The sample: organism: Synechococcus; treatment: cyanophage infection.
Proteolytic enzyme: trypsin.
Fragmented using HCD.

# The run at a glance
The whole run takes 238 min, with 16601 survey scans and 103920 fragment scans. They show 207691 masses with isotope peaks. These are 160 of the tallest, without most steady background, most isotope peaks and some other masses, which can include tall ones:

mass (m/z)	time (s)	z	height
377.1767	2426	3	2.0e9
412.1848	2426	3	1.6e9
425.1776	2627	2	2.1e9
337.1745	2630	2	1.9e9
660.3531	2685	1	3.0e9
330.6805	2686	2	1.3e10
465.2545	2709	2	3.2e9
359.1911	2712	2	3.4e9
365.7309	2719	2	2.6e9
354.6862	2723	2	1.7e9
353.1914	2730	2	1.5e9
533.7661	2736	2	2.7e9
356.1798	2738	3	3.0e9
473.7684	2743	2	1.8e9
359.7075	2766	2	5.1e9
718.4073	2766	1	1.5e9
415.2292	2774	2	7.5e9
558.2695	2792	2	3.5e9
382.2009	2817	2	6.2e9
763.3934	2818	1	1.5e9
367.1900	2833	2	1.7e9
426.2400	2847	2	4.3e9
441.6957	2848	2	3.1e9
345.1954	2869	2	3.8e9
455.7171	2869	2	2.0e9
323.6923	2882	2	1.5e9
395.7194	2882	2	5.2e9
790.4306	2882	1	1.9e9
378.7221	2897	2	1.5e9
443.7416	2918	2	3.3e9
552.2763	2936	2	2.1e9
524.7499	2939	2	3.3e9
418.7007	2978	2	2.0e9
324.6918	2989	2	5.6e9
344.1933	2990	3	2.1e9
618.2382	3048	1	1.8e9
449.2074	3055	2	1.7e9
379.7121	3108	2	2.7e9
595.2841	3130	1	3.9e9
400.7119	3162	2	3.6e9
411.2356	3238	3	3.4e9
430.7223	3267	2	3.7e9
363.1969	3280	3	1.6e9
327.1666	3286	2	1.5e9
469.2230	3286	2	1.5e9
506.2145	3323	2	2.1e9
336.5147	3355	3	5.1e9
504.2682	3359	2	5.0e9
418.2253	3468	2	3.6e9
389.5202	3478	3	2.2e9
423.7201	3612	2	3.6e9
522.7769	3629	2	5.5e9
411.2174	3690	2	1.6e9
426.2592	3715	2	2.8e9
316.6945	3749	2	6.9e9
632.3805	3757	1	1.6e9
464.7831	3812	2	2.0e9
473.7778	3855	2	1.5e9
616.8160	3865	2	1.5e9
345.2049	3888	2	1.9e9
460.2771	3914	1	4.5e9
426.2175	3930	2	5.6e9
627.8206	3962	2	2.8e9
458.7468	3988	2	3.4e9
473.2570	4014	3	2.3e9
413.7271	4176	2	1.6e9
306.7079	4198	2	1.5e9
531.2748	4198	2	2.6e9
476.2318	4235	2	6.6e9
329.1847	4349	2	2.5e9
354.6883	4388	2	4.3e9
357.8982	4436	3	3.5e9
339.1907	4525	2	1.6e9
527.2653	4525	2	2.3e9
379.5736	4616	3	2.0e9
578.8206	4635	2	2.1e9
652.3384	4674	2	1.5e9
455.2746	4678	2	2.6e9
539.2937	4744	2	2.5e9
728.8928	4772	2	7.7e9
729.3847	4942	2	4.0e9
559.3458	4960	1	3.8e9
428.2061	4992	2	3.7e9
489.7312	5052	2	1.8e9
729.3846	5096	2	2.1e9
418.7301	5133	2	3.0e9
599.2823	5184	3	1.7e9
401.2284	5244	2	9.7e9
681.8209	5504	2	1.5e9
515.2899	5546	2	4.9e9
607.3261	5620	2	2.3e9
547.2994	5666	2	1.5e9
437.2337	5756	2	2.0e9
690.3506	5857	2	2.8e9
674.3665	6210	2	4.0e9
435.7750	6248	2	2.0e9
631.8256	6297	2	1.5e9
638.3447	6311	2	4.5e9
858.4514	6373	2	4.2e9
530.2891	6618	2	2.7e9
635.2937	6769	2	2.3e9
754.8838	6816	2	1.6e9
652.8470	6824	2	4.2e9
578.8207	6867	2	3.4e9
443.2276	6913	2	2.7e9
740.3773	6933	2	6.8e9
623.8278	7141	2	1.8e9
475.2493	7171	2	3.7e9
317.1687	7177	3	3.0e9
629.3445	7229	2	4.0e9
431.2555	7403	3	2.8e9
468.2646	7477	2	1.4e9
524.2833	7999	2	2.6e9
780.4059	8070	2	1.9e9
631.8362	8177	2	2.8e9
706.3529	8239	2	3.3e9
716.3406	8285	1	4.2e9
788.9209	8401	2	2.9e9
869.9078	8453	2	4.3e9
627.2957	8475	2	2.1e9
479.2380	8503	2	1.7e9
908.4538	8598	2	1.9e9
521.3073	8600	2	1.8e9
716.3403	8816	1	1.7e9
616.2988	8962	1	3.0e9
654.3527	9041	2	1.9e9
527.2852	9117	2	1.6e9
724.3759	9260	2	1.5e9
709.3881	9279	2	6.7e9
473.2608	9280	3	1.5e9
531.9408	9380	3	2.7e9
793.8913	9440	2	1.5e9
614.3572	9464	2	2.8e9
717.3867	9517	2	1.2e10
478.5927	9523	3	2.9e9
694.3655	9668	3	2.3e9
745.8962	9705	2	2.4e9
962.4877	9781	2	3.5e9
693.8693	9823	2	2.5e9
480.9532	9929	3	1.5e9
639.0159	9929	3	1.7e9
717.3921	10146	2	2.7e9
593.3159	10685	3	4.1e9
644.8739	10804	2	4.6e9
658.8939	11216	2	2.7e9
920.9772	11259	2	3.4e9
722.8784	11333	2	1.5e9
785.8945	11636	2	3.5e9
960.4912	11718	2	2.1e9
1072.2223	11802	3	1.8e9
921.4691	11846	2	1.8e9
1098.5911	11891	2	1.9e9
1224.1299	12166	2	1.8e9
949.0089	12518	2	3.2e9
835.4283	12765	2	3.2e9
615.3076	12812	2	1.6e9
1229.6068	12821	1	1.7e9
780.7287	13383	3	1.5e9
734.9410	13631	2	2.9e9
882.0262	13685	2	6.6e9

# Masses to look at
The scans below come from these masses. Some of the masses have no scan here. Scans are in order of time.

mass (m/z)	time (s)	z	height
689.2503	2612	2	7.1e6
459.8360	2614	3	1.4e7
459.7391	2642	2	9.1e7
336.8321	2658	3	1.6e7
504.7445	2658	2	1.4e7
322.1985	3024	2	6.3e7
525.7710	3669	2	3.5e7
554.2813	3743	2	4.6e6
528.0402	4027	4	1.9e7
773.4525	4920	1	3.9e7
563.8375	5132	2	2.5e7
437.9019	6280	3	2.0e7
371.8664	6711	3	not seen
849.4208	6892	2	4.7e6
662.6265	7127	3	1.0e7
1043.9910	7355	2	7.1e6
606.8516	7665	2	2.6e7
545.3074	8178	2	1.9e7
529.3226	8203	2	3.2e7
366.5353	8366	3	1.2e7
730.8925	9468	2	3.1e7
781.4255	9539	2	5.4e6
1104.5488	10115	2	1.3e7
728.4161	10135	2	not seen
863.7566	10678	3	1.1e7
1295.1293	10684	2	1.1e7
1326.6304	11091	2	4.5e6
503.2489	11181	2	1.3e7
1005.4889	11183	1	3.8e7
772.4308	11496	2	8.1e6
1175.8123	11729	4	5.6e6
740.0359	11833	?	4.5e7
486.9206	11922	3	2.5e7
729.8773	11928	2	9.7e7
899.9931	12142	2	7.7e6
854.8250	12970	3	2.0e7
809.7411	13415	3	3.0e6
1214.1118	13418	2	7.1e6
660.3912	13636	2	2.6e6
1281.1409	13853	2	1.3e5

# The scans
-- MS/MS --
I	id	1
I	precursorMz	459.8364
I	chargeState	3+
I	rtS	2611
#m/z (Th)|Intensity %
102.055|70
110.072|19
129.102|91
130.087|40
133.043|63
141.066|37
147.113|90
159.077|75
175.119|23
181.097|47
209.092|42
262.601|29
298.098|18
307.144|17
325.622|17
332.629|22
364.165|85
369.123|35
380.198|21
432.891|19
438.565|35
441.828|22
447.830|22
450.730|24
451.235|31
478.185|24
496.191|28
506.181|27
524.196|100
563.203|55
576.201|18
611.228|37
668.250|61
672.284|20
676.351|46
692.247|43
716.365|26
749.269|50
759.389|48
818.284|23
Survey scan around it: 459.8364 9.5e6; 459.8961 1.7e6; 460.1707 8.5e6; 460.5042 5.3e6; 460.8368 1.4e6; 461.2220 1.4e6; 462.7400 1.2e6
Ions assigned:
- y1+ +K, 147.113
- y2+ +C(+57.02), 307.144
- y3+ +G, 364.165
- y5+ +SC(+57.02), 611.228
- y6+ +G, 668.250
- y9++ +HGE, 496.191
- y10++ +C(+57.02), 576.201
- b4+, 524.196
- b4++, 262.601
- y1-H2O+, 129.102
- y1-NH3+, 130.087
- y6-H2O++, 325.622
- b2-H2O+, 209.092
- b3-H2O+, 369.123
- b4-H2O+, 506.181
- b5-H2O+, 563.203
- b6-H2O+, 692.247
- b7-H2O+, 749.269
- a1+, 102.055
- int C(+57.02)H, 298.098
- H immonium, 110.072
- C(cam) immonium, 133.043
Proposed sequence: EPC(+57.02)HGEGSC(+57.02)GC(+57.02)K
P(correct): 99%

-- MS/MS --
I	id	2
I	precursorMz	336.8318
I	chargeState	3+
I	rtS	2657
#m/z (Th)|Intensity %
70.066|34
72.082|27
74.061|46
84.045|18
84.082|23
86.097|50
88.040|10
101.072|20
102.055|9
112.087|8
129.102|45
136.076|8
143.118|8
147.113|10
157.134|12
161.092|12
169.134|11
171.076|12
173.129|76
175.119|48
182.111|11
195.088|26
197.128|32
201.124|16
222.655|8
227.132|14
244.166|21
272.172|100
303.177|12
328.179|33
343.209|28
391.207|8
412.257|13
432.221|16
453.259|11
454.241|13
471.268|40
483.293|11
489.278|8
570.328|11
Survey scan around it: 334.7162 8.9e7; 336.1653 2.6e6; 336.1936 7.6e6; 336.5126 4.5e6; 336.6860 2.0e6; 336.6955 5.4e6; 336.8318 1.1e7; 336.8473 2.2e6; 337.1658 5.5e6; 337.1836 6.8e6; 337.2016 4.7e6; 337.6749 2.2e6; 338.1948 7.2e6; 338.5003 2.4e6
Ions assigned:
- y1+ +R, 175.119
- y2+ +P, 272.172
- b2+ +GH, 195.088
- b4+ +PV, 391.207
- P immonium, 70.066
- V immonium, 72.082
- D immonium, 88.040
- R-NH3 immonium, 112.087
Proposed sequence: GHPVSGSDPR
P(correct): 90%

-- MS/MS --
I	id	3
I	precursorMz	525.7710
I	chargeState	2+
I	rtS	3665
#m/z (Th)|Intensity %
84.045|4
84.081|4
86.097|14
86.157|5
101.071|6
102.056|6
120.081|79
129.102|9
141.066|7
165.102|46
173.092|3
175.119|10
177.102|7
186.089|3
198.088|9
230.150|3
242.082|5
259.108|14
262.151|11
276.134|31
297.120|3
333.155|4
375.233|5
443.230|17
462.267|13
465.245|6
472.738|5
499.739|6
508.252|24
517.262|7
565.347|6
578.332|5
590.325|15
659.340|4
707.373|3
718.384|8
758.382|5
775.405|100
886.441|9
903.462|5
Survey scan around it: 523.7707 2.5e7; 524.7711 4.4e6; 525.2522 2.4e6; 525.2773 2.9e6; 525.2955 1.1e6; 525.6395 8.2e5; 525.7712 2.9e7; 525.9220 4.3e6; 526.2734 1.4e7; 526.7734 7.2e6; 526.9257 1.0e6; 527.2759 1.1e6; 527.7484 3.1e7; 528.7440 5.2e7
Ions assigned:
- y1+ +R, 175.119
- y2+ +S, 262.151
- y3+ +I, 375.233
- y4+ +S, 462.267
- y5+ +Q, 590.325
- y6+ +Q, 718.384
- y7+ +G, 775.405
- y8+ +Q, 903.462
- b2+ +FQ, 276.134
- b3+ +G, 333.155
- y7-NH3+, 758.382
- y8-NH3+, 886.441
- y8-H2O++, 443.230
- b2-NH3+, 259.108
- int QG, 186.089
- Q-NH3 immonium, 84.045
- L/I immonium, 86.097
- Q immonium, 101.071
- F immonium, 120.081
Proposed sequence: FQGQQSISR
P(correct): 99%

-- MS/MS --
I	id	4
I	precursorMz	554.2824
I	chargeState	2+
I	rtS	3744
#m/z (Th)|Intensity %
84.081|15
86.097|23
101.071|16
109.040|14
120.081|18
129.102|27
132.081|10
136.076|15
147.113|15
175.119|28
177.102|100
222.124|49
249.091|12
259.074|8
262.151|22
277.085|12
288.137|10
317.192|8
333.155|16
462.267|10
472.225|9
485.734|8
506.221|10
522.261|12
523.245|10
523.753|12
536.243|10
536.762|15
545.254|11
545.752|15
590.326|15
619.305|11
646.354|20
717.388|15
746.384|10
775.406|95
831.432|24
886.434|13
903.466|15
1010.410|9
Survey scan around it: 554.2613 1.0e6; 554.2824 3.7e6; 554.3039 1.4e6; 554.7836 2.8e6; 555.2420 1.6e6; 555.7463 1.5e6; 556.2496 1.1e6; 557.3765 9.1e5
Relative to scan 3, the neutral mass is about 57.02 Da heavier. Recurring here: scan 3's y1+, y2+, y4+, y5+, y7+ and y8+. Moved by the same mass: scan 3's b2+ to 333.155.
Ions assigned:
- y1+ +R, 175.119
- y2+ +S, 262.151
- y4+ +SI, 462.267
- y5+ +Q, 590.326
- y7+ +GQ, 775.406
- y8+ +Q, 903.466
- b2+ +(+57.02)-FQ, 333.155
- y8-NH3+, 886.434
- a1+, 177.102
- L/I immonium, 86.097
- Q immonium, 101.071
- F immonium, 120.081
Proposed sequence: (+57.02)-FQGQQSISR
P(correct): 85%
Competing matches: none of these, 15%

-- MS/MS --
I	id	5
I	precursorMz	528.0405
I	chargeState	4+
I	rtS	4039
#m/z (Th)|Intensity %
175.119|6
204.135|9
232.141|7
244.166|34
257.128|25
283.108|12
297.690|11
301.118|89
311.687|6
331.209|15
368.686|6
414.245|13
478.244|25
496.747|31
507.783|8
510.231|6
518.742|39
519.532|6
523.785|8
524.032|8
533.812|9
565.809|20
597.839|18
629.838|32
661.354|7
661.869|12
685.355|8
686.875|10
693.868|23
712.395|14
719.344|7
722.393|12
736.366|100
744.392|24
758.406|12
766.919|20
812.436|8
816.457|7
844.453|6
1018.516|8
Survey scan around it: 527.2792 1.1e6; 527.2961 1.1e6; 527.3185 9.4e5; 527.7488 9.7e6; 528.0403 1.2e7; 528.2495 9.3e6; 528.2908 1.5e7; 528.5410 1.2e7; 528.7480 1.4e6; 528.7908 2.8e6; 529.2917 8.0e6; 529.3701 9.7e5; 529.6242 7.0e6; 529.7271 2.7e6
Ions assigned:
- y1+ +R, 175.119
- y2+ +G, 232.141
- y3+ +V, 331.209
- y4+ +M(+15.99), 478.244
- y11++, 565.809
- y12++ +Q, 629.838
- y13++ +Q, 693.868
- y14++ +T, 744.392
- y16++ +SL, 844.453
- b6++, 311.687
- b15++, 766.919
- b16++ +V, 816.457
- y4-CH4SO+, 414.245
- y11-CH4SO++, 533.812
- y12-CH4SO++, 597.839
- y13-CH4SO++, 661.869
- y13-NH3++, 685.355
- y14-CH4SO++, 712.395
- b15-NH3++, 758.406
- precursor-NH3++++, 523.785
- precursor-NH3++++ iso1, 524.032
Proposed sequence: KVGHSLTQQGRPVSGVM(+15.99)VGR
P(correct): 99%

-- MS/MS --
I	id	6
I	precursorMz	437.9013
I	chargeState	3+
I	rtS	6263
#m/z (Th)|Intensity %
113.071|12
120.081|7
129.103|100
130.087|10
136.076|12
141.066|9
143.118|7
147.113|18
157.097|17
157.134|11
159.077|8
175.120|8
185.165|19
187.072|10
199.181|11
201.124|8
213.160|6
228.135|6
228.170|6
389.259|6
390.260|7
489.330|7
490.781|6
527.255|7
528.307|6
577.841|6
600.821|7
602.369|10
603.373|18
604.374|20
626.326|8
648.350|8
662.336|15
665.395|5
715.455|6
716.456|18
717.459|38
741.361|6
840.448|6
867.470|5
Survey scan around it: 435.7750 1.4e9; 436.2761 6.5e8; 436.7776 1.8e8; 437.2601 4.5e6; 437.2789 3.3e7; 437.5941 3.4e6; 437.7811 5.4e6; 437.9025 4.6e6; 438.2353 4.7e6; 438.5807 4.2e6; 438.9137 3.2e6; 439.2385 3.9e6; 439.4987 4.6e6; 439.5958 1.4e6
Ions assigned:
- y1+ +K, 147.113
- y4+ +HQD, 527.255
- y5+ +V, 626.326
- b2+ +AD, 187.072
- y1-H2O+, 129.103
- y1-NH3+, 130.087
- a2+, 159.077
Proposed sequence: ADALTTIVHQDK
P(correct): 90%

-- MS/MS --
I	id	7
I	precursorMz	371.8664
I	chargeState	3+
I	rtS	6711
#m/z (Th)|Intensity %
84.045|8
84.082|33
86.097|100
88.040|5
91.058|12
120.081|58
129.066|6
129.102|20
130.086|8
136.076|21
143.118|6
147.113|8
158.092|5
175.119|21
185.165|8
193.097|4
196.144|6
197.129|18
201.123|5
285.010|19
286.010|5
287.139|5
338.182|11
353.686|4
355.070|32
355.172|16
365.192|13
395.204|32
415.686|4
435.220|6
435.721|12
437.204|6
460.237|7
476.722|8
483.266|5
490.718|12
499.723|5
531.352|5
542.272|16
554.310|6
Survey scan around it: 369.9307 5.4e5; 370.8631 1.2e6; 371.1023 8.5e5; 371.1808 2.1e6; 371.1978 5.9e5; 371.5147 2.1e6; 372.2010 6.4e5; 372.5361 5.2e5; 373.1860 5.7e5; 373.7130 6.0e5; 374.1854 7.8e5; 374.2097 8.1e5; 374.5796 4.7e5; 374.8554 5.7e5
Ions assigned:
- y1+ +R, 175.119
- y2+ +Y, 338.182
- y3+ +G, 395.204
- y4+ +F, 542.272
- y1-NH3+, 158.092
- b4-H2O+, 483.266
- b5-H2O+, 554.310
- K-NH3 immonium, 84.082
- L/I immonium, 86.097
- F immonium, 120.081
- Y immonium, 136.076
Proposed sequence: KW(+15.99)GLAFGYR
P(correct): 75%
Competing matches: none of these, 25%

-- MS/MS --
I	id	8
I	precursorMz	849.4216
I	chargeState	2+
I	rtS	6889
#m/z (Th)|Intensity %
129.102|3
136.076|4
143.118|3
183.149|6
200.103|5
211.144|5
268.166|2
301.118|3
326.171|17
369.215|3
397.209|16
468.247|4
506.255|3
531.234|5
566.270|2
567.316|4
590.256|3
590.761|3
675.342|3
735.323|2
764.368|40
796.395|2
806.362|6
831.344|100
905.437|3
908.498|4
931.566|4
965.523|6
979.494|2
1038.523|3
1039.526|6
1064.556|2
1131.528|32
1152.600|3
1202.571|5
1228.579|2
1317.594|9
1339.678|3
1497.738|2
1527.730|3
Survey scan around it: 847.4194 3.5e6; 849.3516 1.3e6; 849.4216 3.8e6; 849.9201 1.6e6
Ions assigned:
- y6+, 506.255
- y8+ +ND, 735.323
- y9+ +A, 806.362
- y10+ +V, 905.437
- y12+ +PE, 1131.528
- y12++, 566.270
- y13+ +A, 1202.571
- y14+ +D, 1317.594
- y16+ +PL, 1527.730
- y16++, 764.368
- b3+ +AVP, 268.166
- b6+ +LDA, 567.316
- y1-H2O+, 129.102
- a2+, 143.118
- int PLD, 326.171
- int PLDA, 397.209
Proposed sequence: AVPLDAPEVANDASGSGK
P(correct): 99%

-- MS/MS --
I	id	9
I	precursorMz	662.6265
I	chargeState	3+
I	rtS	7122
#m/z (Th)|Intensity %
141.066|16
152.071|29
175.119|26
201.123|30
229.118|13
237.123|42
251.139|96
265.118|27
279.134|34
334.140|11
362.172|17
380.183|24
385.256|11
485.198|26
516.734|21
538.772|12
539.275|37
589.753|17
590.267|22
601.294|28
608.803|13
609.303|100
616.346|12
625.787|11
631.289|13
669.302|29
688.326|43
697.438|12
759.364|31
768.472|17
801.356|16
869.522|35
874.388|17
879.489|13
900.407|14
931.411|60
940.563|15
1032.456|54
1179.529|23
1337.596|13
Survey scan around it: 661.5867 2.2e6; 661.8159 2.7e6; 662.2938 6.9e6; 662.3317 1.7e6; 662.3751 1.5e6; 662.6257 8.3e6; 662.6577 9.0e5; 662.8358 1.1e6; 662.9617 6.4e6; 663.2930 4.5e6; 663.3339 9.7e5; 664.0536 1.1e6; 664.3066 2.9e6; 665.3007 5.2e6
Ions assigned: none
Proposed sequence: not identified

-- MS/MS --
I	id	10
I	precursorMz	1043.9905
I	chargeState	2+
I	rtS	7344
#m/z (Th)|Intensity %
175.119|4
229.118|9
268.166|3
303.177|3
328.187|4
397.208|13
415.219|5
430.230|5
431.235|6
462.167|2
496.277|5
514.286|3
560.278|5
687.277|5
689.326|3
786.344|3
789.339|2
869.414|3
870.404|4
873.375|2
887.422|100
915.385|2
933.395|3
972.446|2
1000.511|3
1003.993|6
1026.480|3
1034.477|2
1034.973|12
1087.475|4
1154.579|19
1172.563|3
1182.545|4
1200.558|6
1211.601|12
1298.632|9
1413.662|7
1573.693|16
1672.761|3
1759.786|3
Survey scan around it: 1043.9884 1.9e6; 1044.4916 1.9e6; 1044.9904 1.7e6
Ions assigned:
- y1+ +R, 175.119
- y2+ +Q, 303.177
- y3+ +Q, 431.235
- y4+ +E, 560.278
- y5+ +E, 689.326
- y7+ +PT, 887.422
- y8+ +I, 1000.511
- y10+ +PG, 1154.579
- y11+ +G, 1211.601
- y12+ +S, 1298.632
- y13+ +D, 1413.662
- y14+ +C(+57.02), 1573.693
- y15+ +V, 1672.761
- y16+ +S, 1759.786
- b2+ +VE, 229.118
- b3+ +V, 328.187
- b4+ +S, 415.219
- b5+ +V, 514.286
- b7+ +C(+57.02)D, 789.339
- b9+ +SG, 933.395
- b11+ +PG, 1087.475
- b12+ +I, 1200.558
- y7-H2O+, 869.414
- b4-H2O+, 397.208
- b5-H2O+, 496.277
- b9-H2O+, 915.385
- b12-H2O+, 1182.545
- a12+, 1172.563
- int PGI, 268.166
- int SVC(+57.02)D, 462.167
Proposed sequence: VEVSVC(+57.02)DSGPGIPTEEQQR
P(correct): 99%

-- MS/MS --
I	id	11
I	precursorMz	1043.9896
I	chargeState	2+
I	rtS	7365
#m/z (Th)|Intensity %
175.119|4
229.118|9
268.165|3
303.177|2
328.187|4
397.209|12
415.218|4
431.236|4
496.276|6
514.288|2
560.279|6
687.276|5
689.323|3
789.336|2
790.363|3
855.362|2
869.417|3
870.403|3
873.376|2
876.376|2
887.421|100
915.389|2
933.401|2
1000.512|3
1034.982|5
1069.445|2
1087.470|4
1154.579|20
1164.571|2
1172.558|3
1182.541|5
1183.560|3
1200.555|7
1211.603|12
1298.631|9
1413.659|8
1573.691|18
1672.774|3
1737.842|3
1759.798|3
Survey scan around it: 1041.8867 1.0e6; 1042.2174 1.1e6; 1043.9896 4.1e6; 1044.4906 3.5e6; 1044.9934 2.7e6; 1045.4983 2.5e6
The same precursor as scan 10 and at about the same time. Recurring here: scan 10's y8+, y10+, y11+, y12+, y13+, y14+, y15+ and y16+.
Ions assigned:
- y1+ +R, 175.119
- y2+ +Q, 303.177
- y3+ +Q, 431.236
- y4+ +E, 560.279
- y5+ +E, 689.323
- y6+ +T, 790.363
- y7+ +P, 887.421
- y8+ +I, 1000.512
- y10+ +PG, 1154.579
- y11+ +G, 1211.603
- y12+ +S, 1298.631
- y13+ +D, 1413.659
- y14+ +C(+57.02), 1573.691
- y15+ +V, 1672.774
- y16+ +S, 1759.798
- b2+ +VE, 229.118
- b3+ +V, 328.187
- b4+ +S, 415.218
- b5+ +V, 514.288
- b7+ +C(+57.02)D, 789.336
- b8+ +S, 876.376
- b9+ +G, 933.401
- b11+ +PG, 1087.470
- b12+ +I, 1200.555
- y7-H2O+, 869.417
- y7-NH3+, 870.403
- b4-H2O+, 397.209
- b5-H2O+, 496.276
- b9-H2O+, 915.389
- b12-H2O+, 1182.541
- a12+, 1172.558
- precursor-H2O++, 1034.982
- int PGI, 268.165
Proposed sequence: VEVSVC(+57.02)DSGPGIPTEEQQR
P(correct): 99%

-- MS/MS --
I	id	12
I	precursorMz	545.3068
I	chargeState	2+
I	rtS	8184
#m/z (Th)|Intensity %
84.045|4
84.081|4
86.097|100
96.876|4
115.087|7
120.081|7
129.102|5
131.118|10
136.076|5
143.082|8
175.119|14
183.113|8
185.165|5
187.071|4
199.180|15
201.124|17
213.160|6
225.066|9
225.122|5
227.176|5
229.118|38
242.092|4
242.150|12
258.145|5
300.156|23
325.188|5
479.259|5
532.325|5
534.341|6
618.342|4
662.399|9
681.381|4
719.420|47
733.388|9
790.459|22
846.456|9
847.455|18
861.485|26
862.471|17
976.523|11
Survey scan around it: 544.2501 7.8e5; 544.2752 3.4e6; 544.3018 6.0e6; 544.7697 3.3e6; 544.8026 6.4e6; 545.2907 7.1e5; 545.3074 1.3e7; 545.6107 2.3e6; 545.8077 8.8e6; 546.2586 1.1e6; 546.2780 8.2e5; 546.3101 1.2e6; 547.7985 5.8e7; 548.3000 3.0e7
Ions assigned:
- y1+ +R, 175.119
- y4+ +FLV, 534.341
- y6+ +GA, 662.399
- y7+ +G, 719.420
- y8+ +A, 790.459
- y10+ +DA, 976.523
- b2+ +LD, 229.118
- b3+ +A, 300.156
- a2+, 201.124
- int AA-CO, 115.087
- int AA, 143.082
- int LV-CO, 185.165
- int DA, 187.071
- int LV, 213.160
- L/I immonium, 86.097
- F immonium, 120.081
Proposed sequence: LDAAGGAFLVR
P(correct): 99%

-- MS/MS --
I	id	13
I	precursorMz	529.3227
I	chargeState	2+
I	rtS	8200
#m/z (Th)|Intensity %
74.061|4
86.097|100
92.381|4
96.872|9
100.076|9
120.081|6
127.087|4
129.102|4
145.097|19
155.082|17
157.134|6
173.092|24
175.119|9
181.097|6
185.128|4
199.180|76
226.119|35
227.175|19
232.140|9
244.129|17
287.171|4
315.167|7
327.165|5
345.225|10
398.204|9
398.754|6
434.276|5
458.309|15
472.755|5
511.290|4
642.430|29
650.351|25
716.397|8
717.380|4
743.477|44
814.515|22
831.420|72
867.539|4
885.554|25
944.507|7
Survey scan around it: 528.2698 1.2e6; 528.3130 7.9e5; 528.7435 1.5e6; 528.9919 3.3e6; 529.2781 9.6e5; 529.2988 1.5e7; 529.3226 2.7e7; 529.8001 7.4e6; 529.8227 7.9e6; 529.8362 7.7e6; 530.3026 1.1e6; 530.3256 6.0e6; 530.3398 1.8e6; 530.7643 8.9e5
Ions assigned:
- y1+ +R, 175.119
- y2+ +G, 232.140
- y3+ +L, 345.225
- y4+ +L, 458.309
- y6+ +IA, 642.430
- y7+ +T, 743.477
- y8+ +A, 814.515
- y9+ +A, 885.554
- b2+ +AT, 173.092
- b3+ +A, 244.129
- b4+ +A, 315.167
- y8-H2O++, 398.754
- y9-H2O+, 867.539
- y9-H2O++, 434.276
- b2-H2O+, 155.082
- b3-H2O+, 226.119
- b5-H2O+, 398.204
- b6-H2O+, 511.290
- a2+, 145.097
- a4+, 287.171
- int IA-CO, 157.134
- int IA, 185.128
- int LL-CO, 199.180
- int LL, 227.175
- T immonium, 74.061
- L/I immonium, 86.097
Proposed sequence: ATAATIALLGR
P(correct): 99%

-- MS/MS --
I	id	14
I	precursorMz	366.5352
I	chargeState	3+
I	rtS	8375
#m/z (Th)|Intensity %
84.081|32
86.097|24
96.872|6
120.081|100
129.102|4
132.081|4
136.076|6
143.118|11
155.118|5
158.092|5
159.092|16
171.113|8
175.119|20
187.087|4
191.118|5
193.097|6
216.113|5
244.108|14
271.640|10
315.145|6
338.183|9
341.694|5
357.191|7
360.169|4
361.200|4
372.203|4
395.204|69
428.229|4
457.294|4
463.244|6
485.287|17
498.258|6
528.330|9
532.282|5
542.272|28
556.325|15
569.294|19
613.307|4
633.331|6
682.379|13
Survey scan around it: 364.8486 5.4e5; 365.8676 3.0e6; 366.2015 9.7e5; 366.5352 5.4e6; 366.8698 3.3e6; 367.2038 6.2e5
Ions assigned:
- y1+ +R, 175.119
- y2+ +Y, 338.183
- y3+ +G, 395.204
- y4+ +F, 542.272
- y4++, 271.640
- y5+ +A, 613.307
- b2++ +KW, 158.092
- b3+ +G, 372.203
- b4+ +L, 485.287
- b5+ +A, 556.325
- a4+, 457.294
- a5+, 528.330
- int GL-CO, 143.118
- int GL, 171.113
- int WG-CO, 216.113
- int WG, 244.108
- int WGL, 357.191
- int WGLA, 428.229
- K-NH3 immonium, 84.081
- L/I immonium, 86.097
- F immonium, 120.081
- Y immonium, 136.076
- W immonium, 159.092
Proposed sequence: KWGLAFGYR
P(correct): 99%

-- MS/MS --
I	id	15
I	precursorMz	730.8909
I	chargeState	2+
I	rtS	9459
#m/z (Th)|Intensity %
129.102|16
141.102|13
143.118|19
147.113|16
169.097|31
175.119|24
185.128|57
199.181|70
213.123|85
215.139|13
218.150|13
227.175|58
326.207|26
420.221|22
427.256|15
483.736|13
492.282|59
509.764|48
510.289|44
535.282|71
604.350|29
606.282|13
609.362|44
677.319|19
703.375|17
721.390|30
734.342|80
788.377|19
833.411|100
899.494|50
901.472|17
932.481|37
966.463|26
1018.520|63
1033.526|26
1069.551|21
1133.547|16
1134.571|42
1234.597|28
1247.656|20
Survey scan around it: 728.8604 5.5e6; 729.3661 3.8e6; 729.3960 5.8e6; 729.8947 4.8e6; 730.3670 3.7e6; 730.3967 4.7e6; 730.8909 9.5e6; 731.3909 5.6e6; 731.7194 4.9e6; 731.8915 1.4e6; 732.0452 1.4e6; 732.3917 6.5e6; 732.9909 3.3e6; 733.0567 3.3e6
Ions assigned:
- y1+ +K, 147.113
- y2+ +A, 218.150
- y7+, 721.390
- y10+ +PAE, 1018.520
- y10++, 509.764
- y11+ +D, 1133.547
- y12+ +T, 1234.597
- b2+ +LL, 227.175
- y1-H2O+, 129.102
- y7-H2O+, 703.375
- y8-NH3+, 833.411
- a2+, 199.181
Proposed sequence: LLTDPAEAADFVAK
P(correct): 85%
Competing matches: none of these, 15%

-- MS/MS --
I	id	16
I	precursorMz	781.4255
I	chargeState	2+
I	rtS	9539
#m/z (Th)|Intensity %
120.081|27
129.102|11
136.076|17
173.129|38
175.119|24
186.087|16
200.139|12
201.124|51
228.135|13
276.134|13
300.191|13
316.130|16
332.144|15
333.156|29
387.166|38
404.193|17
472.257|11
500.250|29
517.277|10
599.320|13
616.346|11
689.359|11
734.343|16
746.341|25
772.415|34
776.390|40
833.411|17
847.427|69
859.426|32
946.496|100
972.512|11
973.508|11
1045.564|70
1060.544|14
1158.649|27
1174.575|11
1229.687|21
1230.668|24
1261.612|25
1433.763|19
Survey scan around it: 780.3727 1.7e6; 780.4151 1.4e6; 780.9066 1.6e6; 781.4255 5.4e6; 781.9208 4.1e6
Ions assigned:
- y1+ +R, 175.119
- y6+, 689.359
- y7+ +S, 776.390
- y8+ +A, 847.427
- y9+ +V, 946.496
- y10+ +V, 1045.564
- y11+ +L, 1158.649
- y12+ +A, 1229.687
- b2+ +QG, 186.087
- b3+ +F, 333.156
- b4+ +A, 404.193
- b5+ +L, 517.277
- b6+ +V, 616.346
- b3-NH3+, 316.130
- b4-NH3+, 387.166
- b5-NH3+, 500.250
- b6-NH3+, 599.320
- precursor-H2O++, 772.415
- int GFA, 276.134
- F immonium, 120.081
Proposed sequence: QGFALVVASSEQGLR
P(correct): 90%
Another precursor seems to contribute: SIVSNSIINADAEAR, charge 2, m/z 780.41; its peaks: b2+ 201.124, b3+ 300.191, y7+ 746.341, y8+ 859.426, y9+ 972.512

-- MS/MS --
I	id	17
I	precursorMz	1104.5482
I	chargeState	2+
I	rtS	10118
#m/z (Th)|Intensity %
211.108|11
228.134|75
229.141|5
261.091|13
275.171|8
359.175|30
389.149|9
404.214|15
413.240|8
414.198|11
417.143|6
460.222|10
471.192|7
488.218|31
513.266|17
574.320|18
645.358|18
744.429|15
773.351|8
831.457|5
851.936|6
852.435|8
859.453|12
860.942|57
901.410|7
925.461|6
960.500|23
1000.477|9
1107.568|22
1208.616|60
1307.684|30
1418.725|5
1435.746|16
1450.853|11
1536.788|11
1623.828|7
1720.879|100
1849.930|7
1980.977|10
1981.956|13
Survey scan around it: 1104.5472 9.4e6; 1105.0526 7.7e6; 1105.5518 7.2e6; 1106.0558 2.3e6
Ions assigned:
- y3+ +GAK, 275.171
- y4+ +E, 404.214
- y6+ +GI, 574.320
- y7+ +A, 645.358
- y8+ +V, 744.429
- y9+ +D, 859.453
- y10+ +T, 960.500
- y11+ +F, 1107.568
- y12+ +T, 1208.616
- y13+ +V, 1307.684
- y14+ +Q, 1435.746
- y15+ +T, 1536.788
- y16+ +S, 1623.828
- y17+ +P, 1720.879
- y17++, 860.942
- y18+ +E, 1849.930
- y18++, 925.461
- y19+ +M, 1980.977
- b2+ +VQ, 228.134
- b3+ +M, 359.175
- b4+ +E, 488.218
- b7+ +PST, 773.351
- b8+ +Q, 901.410
- b9+ +V, 1000.477
- y14-NH3+, 1418.725
- y17-H2O++, 851.936
- y17-NH3++, 852.435
- b2-NH3+, 211.108
- b4-NH3+, 471.192
- a4+, 460.222
- int ME, 261.091
- int QME, 389.149
- int PSTQ, 414.198
- int PSTQV, 513.266
Proposed sequence: VQMEPSTQVTFTDVAGIEGAK
P(correct): 99%

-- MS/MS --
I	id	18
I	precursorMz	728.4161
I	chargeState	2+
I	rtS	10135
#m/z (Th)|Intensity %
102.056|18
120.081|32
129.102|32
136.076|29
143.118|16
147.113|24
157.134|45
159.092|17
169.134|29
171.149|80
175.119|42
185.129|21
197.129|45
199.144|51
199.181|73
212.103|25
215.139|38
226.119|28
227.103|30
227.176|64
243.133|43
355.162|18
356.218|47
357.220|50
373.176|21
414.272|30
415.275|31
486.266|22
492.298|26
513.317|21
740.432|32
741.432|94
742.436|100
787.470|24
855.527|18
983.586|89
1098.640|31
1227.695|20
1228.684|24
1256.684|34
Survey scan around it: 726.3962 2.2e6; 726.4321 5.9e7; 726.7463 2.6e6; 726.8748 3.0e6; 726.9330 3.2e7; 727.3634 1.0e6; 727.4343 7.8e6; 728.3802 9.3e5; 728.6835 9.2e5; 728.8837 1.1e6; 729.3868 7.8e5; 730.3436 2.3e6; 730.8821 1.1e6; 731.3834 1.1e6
Ions assigned:
- y1+ +R, 175.119
- y7+, 787.470
- y9+ +PV, 983.586
- y9++, 492.298
- y12+ +GTD, 1256.684
- b2+ +VV, 199.144
- a2+, 171.149
Proposed sequence: VVGTDPVTDLALVR via the M+1 peak
P(correct): 85%
Competing matches: none of these, 15%

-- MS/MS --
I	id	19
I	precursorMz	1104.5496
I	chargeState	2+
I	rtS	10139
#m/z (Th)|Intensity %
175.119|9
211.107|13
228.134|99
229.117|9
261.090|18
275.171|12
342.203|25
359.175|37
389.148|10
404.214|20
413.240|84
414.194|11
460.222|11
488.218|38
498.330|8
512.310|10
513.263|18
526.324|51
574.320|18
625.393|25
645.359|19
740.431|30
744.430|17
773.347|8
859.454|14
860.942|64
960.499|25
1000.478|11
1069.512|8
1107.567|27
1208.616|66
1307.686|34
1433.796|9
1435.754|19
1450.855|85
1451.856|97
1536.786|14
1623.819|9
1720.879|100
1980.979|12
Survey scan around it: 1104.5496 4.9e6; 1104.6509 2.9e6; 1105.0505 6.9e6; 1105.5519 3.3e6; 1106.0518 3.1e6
The same precursor as scan 17 and at about the same time. The peaks in common include scan 17's y11+, y12+, y13+, y14+, y15+, y16+, y17+ and y17++.
Ions assigned:
- y3+ +GAK, 275.171
- y4+ +E, 404.214
- y6+ +GI, 574.320
- y7+ +A, 645.359
- y8+ +V, 744.430
- y9+ +D, 859.454
- y10+ +T, 960.499
- y11+ +F, 1107.567
- y12+ +T, 1208.616
- y13+ +V, 1307.686
- y14+ +Q, 1435.754
- y15+ +T, 1536.786
- y16+ +S, 1623.819
- y17+ +P, 1720.879
- y17++, 860.942
- b2+ +VQ, 228.134
- b3+ +M, 359.175
- b4+ +E, 488.218
- b7+ +PST, 773.347
- b9+ +QV, 1000.478
- b2-NH3+, 211.107
- a4+, 460.222
- int ME, 261.090
- int QME, 389.148
- int PSTQV, 513.263
Proposed sequence: VQMEPSTQVTFTDVAGIEGAK
P(correct): 99%

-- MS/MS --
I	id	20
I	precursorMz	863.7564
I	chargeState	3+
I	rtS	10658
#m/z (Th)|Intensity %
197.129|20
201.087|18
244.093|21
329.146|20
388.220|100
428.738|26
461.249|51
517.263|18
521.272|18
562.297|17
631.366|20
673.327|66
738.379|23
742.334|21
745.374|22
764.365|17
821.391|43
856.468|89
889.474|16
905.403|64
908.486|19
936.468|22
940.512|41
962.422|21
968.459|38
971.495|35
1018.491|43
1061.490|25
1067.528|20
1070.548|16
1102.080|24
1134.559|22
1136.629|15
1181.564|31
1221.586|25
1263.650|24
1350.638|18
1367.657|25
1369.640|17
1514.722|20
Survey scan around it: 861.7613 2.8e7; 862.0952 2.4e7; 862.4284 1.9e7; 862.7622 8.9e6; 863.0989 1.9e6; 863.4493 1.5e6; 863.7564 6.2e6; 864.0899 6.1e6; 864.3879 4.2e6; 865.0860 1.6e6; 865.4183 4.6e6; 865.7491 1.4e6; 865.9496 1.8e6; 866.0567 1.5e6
Ions assigned:
- y3+ +WQK, 461.249
- y7+, 856.468
- y7++, 428.738
- y8+ +D, 971.495
- y9+ +Y, 1134.559
- y10+ +S, 1221.586
- y11+ +E, 1350.638
- b2+ +AE, 201.087
- b3+ +Q, 329.146
- b7+, 738.379
- b9+ +AV, 908.486
Proposed sequence: AEQPVNVAVTTEESYDPQGLWQK
P(correct): 99%
Another precursor seems to contribute: NEAGEQIYGVC(+57.02)STYLC(+57.02)DIEPGSK, charge 3, m/z 864.06; its peaks: b2+ 244.093, y4+ 388.220, y5+ 517.263, b7+ 742.334, y7+ 745.374, b8+ 905.403, b9+ 962.422, y9+ 1018.491, b10+ 1061.490, y12+ 1369.640

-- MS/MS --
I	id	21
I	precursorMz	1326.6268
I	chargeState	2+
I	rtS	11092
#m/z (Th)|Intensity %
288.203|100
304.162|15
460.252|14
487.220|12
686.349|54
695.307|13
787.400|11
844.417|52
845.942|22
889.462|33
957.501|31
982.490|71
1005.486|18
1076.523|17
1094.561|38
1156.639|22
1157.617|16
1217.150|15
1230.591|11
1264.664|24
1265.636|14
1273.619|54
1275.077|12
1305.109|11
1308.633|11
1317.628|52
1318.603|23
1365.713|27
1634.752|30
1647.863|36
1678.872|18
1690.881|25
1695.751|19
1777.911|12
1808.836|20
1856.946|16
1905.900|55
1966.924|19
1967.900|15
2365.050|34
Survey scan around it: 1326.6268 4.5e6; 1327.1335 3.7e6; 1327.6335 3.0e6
Ions assigned:
- y2+ +IR, 288.203
- y4+ +GD, 460.252
- y6+ +PE, 686.349
- y7+ +T, 787.400
- y8+ +G, 844.417
- y9+ +L, 957.501
- y10+ +H, 1094.561
- y12+ +GL, 1264.664
- y13+ +T, 1365.713
- y16+ +PEV, 1690.881
- y16++, 845.942
- y17+ +S, 1777.911
- y17++, 889.462
- y19++ +GE, 982.490
- b4+, 487.220
- b16+, 1695.751
- b17+ +L, 1808.836
- b23+, 2365.050
- precursor-H2O++, 1317.628
Proposed sequence: (-17.03)-QVEFSDGESPEVTGLHLGTPEGDIR
P(correct): 99%

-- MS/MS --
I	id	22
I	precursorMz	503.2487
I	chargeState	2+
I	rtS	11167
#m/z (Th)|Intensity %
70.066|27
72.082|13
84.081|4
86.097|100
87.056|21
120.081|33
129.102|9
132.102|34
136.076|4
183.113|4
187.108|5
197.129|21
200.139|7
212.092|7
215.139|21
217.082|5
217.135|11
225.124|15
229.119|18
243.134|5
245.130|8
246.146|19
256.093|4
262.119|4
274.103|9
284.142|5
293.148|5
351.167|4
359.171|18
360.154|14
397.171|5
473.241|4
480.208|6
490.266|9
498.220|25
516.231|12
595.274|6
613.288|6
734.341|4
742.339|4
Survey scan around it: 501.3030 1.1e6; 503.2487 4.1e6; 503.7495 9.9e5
Ions assigned:
- y1+ +I, 132.102
- y2+ +N, 246.146
- y4+ +PF, 490.266
- b2+ +EL, 243.134
- b5+ +GDT, 516.231
- b6+ +P, 613.288
- y2-NH3+, 229.119
- y4-NH3+, 473.241
- b2-H2O+, 225.124
- b4-H2O+, 397.171
- b5-H2O+, 498.220
- b6-H2O+, 595.274
- b7-H2O+, 742.339
- a2+, 215.139
- int DT, 217.082
- int PF-CO, 217.135
- int PF, 245.130
- int GDT-H2O, 256.093
- int FN, 262.119
- int GDT, 274.103
- int PFN, 359.171
- P immonium, 70.066
- L/I immonium, 86.097
- N immonium, 87.056
- F immonium, 120.081
Proposed sequence: ELGDTPFNI
P(correct): 99%

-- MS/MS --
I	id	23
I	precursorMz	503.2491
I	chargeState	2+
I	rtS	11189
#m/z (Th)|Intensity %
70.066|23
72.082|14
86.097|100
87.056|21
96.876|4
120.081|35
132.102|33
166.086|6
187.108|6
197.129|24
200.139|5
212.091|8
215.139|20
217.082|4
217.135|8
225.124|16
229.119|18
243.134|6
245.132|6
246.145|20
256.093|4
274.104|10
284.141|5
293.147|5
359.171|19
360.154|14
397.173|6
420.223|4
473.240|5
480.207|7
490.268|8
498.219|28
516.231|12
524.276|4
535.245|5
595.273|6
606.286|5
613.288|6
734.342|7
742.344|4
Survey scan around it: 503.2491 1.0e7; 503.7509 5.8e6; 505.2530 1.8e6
The same precursor as scan 22 and at about the same time. Shared peaks include scan 22's b2+, b5+, b6+, y1+, y2+ and y4+.
Ions assigned:
- y1+ +I, 132.102
- y2+ +N, 246.145
- y4+ +PF, 490.268
- b2+ +EL, 243.134
- b5+ +GDT, 516.231
- b6+ +P, 613.288
- y2-NH3+, 229.119
- y4-NH3+, 473.240
- b2-H2O+, 225.124
- b4-H2O+, 397.173
- b5-H2O+, 498.219
- b6-H2O+, 595.273
- b7-H2O+, 742.344
- a2+, 215.139
- int DT, 217.082
- int GDT-H2O, 256.093
- int GDT, 274.104
- int PFN, 359.171
- P immonium, 70.066
- L/I immonium, 86.097
- N immonium, 87.056
- F immonium, 120.081
Proposed sequence: ELGDTPFNI
P(correct): 99%

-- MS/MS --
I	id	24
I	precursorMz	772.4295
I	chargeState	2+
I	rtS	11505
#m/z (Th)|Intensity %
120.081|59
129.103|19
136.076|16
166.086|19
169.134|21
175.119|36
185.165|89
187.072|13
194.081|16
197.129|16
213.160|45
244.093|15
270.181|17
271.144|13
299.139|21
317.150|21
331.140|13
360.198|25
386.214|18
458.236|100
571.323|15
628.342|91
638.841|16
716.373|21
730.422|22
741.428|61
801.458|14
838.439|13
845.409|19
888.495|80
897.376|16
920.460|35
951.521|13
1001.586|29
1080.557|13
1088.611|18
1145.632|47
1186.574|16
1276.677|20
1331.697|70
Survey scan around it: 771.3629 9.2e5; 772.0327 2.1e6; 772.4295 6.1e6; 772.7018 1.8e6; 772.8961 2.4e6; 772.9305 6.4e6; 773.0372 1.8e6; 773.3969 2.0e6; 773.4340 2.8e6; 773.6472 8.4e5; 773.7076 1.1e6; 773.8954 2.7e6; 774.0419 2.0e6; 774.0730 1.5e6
Ions assigned:
- y1+ +R, 175.119
- y4+ +PGE, 458.236
- y5+ +L, 571.323
- y6+ +G, 628.342
- y7+ +L, 741.428
- y8+ +F, 888.495
- y9+ +L, 1001.586
- y10+ +S, 1088.611
- y11+ +G, 1145.632
- y13+ +GE, 1331.697
- b2+ +LV, 213.160
- b3+ +G, 270.181
- a2+, 185.165
- int GE, 187.072
- int GEG, 244.093
- F immonium, 120.081
Proposed sequence: LVGEGSLFLGLPGER
P(correct): 99%

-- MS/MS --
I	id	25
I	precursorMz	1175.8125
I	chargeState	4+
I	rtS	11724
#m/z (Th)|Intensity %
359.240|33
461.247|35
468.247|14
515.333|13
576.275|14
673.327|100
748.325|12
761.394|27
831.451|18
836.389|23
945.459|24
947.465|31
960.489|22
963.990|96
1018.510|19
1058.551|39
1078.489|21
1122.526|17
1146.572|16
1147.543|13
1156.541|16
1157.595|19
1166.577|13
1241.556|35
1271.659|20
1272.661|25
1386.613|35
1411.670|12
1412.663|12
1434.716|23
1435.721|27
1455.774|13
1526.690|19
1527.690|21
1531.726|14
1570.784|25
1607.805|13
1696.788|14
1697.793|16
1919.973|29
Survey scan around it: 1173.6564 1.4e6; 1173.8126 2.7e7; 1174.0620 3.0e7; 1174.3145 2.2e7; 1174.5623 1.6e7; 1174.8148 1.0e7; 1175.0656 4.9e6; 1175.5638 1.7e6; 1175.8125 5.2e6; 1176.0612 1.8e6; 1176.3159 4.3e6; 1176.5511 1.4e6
Ions assigned: none
Proposed sequence: unidentified

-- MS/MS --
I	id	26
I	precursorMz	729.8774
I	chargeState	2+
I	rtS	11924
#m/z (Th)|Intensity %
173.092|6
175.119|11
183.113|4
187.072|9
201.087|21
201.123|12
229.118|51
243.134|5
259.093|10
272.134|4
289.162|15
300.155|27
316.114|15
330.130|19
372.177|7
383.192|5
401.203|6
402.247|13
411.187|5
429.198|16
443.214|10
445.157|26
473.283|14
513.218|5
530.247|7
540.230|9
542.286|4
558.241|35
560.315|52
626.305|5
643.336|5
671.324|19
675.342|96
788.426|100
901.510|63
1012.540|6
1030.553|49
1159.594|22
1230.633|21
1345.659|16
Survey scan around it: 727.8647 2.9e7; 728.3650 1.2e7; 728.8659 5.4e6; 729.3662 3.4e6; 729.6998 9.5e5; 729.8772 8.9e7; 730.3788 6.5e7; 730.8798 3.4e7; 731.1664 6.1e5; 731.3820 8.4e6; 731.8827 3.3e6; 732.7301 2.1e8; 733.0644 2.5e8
Ions assigned:
- y1+ +R, 175.119
- y2+ +N, 289.162
- y3+ +I, 402.247
- y4+ +A, 473.283
- y5+ +S, 560.315
- y6+ +D, 675.342
- y7+ +L, 788.426
- y8+ +L, 901.510
- y9+ +E, 1030.553
- y10+ +E, 1159.594
- y11+ +A, 1230.633
- y12+ +D, 1345.659
- b2+ +ID, 229.118
- b3+ +A, 300.155
- b4+ +E, 429.198
- b5+ +E, 558.241
- b6+ +L, 671.324
- y2-NH3+, 272.134
- y9-H2O+, 1012.540
- b4-H2O+, 411.187
- b5-H2O+, 540.230
- a2+, 201.123
- a4+, 401.203
- a5+, 530.247
- int AE-CO, 173.092
- int DA, 187.072
- int AE, 201.087
- int EL, 243.134
- int EE, 259.093
- int DAE, 316.114
- int AEE, 330.130
- int EEL, 372.177
- int AEEL, 443.214
- int DAEE, 445.157
Proposed sequence: IDAEELLDSAINR
P(correct): 99%

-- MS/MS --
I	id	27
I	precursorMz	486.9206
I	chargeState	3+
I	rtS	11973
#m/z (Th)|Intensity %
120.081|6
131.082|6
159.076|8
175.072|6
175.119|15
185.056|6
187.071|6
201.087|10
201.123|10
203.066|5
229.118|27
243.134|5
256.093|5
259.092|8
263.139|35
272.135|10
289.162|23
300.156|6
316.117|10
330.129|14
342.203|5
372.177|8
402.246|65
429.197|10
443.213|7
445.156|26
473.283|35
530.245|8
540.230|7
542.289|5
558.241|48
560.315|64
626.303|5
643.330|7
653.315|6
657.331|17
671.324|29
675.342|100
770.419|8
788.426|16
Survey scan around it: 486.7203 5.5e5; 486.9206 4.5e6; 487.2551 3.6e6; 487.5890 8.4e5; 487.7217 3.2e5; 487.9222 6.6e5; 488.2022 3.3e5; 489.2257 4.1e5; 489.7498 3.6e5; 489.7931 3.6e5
Same neutral mass as scan 26, at another charge. Recurring here: that scan's b6+, y1+, y2+, y3+, y4+, y5+, y6+ and y7+.
Ions assigned:
- y1+ +R, 175.119
- y2+ +N, 289.162
- y3+ +I, 402.246
- y4+ +A, 473.283
- y5+ +S, 560.315
- y6+ +D, 675.342
- y7+ +L, 788.426
- b2+ +ID, 229.118
- b3+ +A, 300.156
- b4+ +E, 429.197
- b5+ +E, 558.241
- b6+ +L, 671.324
- y2-NH3+, 272.135
- y6-H2O+, 657.331
- y7-H2O+, 770.419
- b5-H2O+, 540.230
- b6-H2O+, 653.315
- a2+, 201.123
- a5+, 530.245
- a6+, 643.330
- int SA-CO, 131.082
- int SA, 159.076
- int DS-CO, 175.072
- int DS-H2O, 185.056
- int DA, 187.071
- int AE, 201.087
- int DS, 203.066
- int EL, 243.134
- int EE, 259.092
- int DAE, 316.117
- int AEE, 330.129
- int LLD, 342.203
- int EEL, 372.177
- int AEEL, 443.213
- int DAEE, 445.156
Proposed sequence: IDAEELLDSAINR
P(correct): 99%

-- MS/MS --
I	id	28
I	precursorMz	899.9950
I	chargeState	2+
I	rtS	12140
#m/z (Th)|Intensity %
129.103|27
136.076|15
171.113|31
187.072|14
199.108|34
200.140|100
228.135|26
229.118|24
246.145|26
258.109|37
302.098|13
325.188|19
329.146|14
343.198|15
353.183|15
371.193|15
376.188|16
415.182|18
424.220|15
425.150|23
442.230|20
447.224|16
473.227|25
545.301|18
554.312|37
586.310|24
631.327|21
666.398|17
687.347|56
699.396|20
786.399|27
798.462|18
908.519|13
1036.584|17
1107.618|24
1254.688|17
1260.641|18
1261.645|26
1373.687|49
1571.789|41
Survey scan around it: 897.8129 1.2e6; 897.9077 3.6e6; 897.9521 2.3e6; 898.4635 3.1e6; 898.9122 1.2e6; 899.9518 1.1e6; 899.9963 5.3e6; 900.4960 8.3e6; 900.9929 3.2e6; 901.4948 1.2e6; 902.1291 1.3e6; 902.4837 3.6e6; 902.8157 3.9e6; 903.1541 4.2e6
Ions assigned:
- y2+ +NL, 246.145
- b2+ +EG, 187.072
- b3+ +A, 258.109
- b4+ +I, 371.193
- b5+ +A, 442.230
- b9+, 908.519
- b10+ +Q, 1036.584
- b11+ +A, 1107.618
- b11++, 554.312
- b12+ +F, 1254.688
- y2-H2O+, 228.135
- y2-NH3+, 229.118
- y4-NH3+, 415.182
- b4-H2O+, 353.183
- b5-H2O+, 424.220
- a4+, 343.198
- int FLD, 376.188
- int AFLD, 447.224
Proposed sequence: EGAIAKPQLQAFLDANL
P(correct): 99%

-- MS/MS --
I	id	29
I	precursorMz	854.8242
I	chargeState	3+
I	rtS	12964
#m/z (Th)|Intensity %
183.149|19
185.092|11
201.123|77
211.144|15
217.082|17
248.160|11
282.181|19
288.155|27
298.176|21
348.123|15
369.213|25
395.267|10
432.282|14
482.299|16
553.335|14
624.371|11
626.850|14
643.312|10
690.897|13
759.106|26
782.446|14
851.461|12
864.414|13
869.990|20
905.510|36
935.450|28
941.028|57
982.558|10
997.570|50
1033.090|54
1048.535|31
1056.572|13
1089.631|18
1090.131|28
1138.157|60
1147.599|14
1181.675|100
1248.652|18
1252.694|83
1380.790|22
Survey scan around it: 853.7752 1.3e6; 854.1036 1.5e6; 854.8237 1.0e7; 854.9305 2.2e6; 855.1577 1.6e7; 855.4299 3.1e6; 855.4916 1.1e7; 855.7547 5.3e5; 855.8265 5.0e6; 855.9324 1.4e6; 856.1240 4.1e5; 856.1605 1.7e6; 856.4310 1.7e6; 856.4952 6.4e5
Ions assigned:
- y2+ +TK, 248.160
- y4+ +AL, 432.282
- y9+, 1056.572
- y11+ +PV, 1252.694
- y11++, 626.850
- y12+ +K, 1380.790
- y12++, 690.897
- y16++, 869.990
- y17++ +A, 905.510
- y18++ +A, 941.028
- y19++ +L, 997.570
- y20++ +A, 1033.090
- y21++ +L, 1089.631
- y22++ +P, 1138.157
- y22+++, 759.106
- y23++ +S, 1181.675
- b2+ +TV, 201.123
- b3+ +S, 288.155
- int PL-CO, 183.149
- int SP, 185.092
- int PL, 211.144
- int PLA, 282.181
- int SPL, 298.176
- int SPLA, 369.213
- int PLAL, 395.267
- y21++ iso1, 1090.131
Proposed sequence: TVSPLALAASSAIKPVTFNYVALTK
P(correct): 99%

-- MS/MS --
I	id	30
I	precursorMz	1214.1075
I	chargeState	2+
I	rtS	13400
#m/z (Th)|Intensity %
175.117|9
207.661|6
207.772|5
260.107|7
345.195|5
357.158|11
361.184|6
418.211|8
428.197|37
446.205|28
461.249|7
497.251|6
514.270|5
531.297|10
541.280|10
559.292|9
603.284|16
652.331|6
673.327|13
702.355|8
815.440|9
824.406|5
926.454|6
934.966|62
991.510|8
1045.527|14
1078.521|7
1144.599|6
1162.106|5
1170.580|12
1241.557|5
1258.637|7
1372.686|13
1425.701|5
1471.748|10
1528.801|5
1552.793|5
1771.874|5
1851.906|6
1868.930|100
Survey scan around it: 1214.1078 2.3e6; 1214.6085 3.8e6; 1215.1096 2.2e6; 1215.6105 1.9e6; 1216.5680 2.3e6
Ions assigned:
- y1+ +R, 175.117
- y3+ +GE, 361.184
- y5+ +NQ, 603.284
- y6+ +V, 702.355
- y7+ +L, 815.440
- y9+ +TE, 1045.527
- y10+ +V, 1144.599
- y11+ +N, 1258.637
- y12+ +N, 1372.686
- y13+ +V, 1471.748
- y16+ +GGW, 1771.874
- y17+ +P, 1868.930
- y17++, 934.966
- y18++ +I, 991.510
- y22++, 1170.580
- b5+, 446.205
- b6+ +I, 559.292
- y17-NH3+, 1851.906
- b4-H2O+, 357.158
- b5-H2O+, 428.197
- b6-H2O+, 541.280
- a5+, 418.211
- a6+, 531.297
- int MGA, 260.107
- int PGGWV, 497.251
Proposed sequence: SVMGAIPGGWVNNVTELVNQGER
P(correct): 99%

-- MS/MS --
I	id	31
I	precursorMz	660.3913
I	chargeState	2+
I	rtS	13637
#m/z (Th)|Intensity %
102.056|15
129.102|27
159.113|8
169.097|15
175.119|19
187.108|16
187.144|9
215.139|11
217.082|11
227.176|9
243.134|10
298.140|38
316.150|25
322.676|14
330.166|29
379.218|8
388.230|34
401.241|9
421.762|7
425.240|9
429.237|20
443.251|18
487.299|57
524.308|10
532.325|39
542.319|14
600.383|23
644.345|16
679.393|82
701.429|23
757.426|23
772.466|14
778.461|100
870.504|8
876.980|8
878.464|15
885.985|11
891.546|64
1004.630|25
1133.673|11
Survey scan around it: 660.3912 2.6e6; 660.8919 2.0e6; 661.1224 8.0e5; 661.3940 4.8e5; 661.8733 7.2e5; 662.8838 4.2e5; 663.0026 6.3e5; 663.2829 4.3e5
Ions assigned:
- y1+ +R, 175.119
- y4+ +PLF, 532.325
- y5+ +F, 679.393
- y6+ +V, 778.461
- y7+ +L, 891.546
- y8+ +L, 1004.630
- y9+ +E, 1133.673
- b2+ +VS, 187.108
- b3+ +E, 316.150
- b4+ +L, 429.237
- b5+ +L, 542.319
- b2-H2O+, 169.097
- b3-H2O+, 298.140
- b5-H2O+, 524.308
- a2+, 159.113
- a4+, 401.241
- int EL-CO, 215.139
- int SE, 217.082
- int LL, 227.176
- int EL, 243.134
- int SEL, 330.166
- int SELL, 443.251
- E immonium, 102.056
Proposed sequence: VSELLVFPLFR
P(correct): 99%

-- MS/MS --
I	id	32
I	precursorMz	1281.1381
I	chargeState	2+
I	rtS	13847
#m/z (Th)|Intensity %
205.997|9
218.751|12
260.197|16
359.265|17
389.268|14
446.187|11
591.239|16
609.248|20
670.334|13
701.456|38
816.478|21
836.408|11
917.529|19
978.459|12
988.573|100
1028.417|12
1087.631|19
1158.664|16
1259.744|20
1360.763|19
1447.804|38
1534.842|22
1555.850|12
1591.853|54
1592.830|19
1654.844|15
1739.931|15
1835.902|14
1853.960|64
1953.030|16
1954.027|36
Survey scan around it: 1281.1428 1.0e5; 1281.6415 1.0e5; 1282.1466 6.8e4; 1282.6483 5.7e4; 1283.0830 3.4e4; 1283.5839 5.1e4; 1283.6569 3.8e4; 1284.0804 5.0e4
Ions assigned:
- y2+ +LK, 260.197
- y3+ +V, 359.265
- y7+, 701.456
- y8+ +N(+0.98), 816.478
- y9+ +T, 917.529
- y10+ +A, 988.573
- y11+ +V, 1087.631
- y12+ +A, 1158.664
- y13+ +T, 1259.744
- y14+ +T, 1360.763
- y15+ +S, 1447.804
- y16+ +S, 1534.842
- y17+ +G, 1591.853
- y19+ +DF, 1853.960
- y20+ +V, 1953.030
- b5+, 446.187
- b6+ +Y, 609.248
- y19-H2O+, 1835.902
- b6-H2O+, 591.239
- y20+ iso1, 1954.027
Proposed sequence: DTTAGYVDFGSSTTAVATN(+0.98)GATIVLK
P(correct): 99%

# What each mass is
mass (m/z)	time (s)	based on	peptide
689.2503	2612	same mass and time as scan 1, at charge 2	EPC(+57.02)HGEGSC(+57.02)GC(+57.02)K
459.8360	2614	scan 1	EPC(+57.02)HGEGSC(+57.02)GC(+57.02)K
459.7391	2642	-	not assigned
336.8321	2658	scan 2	GHPVSGSDPR
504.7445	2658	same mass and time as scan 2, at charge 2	GHPVSGSDPR
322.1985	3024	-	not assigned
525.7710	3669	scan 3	FQGQQSISR
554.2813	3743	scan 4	(+57.02)-FQGQQSISR
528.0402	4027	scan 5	KVGHSLTQQGRPVSGVM(+15.99)VGR
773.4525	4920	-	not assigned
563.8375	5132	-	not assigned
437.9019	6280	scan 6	ADALTTIVHQDK
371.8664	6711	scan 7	KW(+15.99)GLAFGYR (uncertain)
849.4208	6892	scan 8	AVPLDAPEVANDASGSGK
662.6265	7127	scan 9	not assigned
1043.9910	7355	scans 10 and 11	VEVSVC(+57.02)DSGPGIPTEEQQR
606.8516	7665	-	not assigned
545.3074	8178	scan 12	LDAAGGAFLVR
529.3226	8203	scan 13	ATAATIALLGR
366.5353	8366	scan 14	KWGLAFGYR
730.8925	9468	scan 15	LLTDPAEAADFVAK
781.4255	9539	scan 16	QGFALVVASSEQGLR
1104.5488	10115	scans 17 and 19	VQMEPSTQVTFTDVAGIEGAK
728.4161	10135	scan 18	VVGTDPVTDLALVR via the M+1 peak
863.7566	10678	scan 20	AEQPVNVAVTTEESYDPQGLWQK
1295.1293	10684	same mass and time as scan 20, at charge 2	AEQPVNVAVTTEESYDPQGLWQK
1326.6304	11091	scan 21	(-17.03)-QVEFSDGESPEVTGLHLGTPEGDIR
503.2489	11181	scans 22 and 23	ELGDTPFNI
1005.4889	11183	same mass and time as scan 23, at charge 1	ELGDTPFNI
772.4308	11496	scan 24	LVGEGSLFLGLPGER
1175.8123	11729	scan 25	not assigned
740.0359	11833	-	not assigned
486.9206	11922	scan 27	IDAEELLDSAINR
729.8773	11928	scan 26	IDAEELLDSAINR
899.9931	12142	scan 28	EGAIAKPQLQAFLDANL
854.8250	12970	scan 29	TVSPLALAASSAIKPVTFNYVALTK
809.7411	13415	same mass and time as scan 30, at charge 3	SVMGAIPGGWVNNVTELVNQGER
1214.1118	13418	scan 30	SVMGAIPGGWVNNVTELVNQGER
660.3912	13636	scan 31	VSELLVFPLFR
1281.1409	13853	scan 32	DTTAGYVDFGSSTTAVATN(+0.98)GATIVLK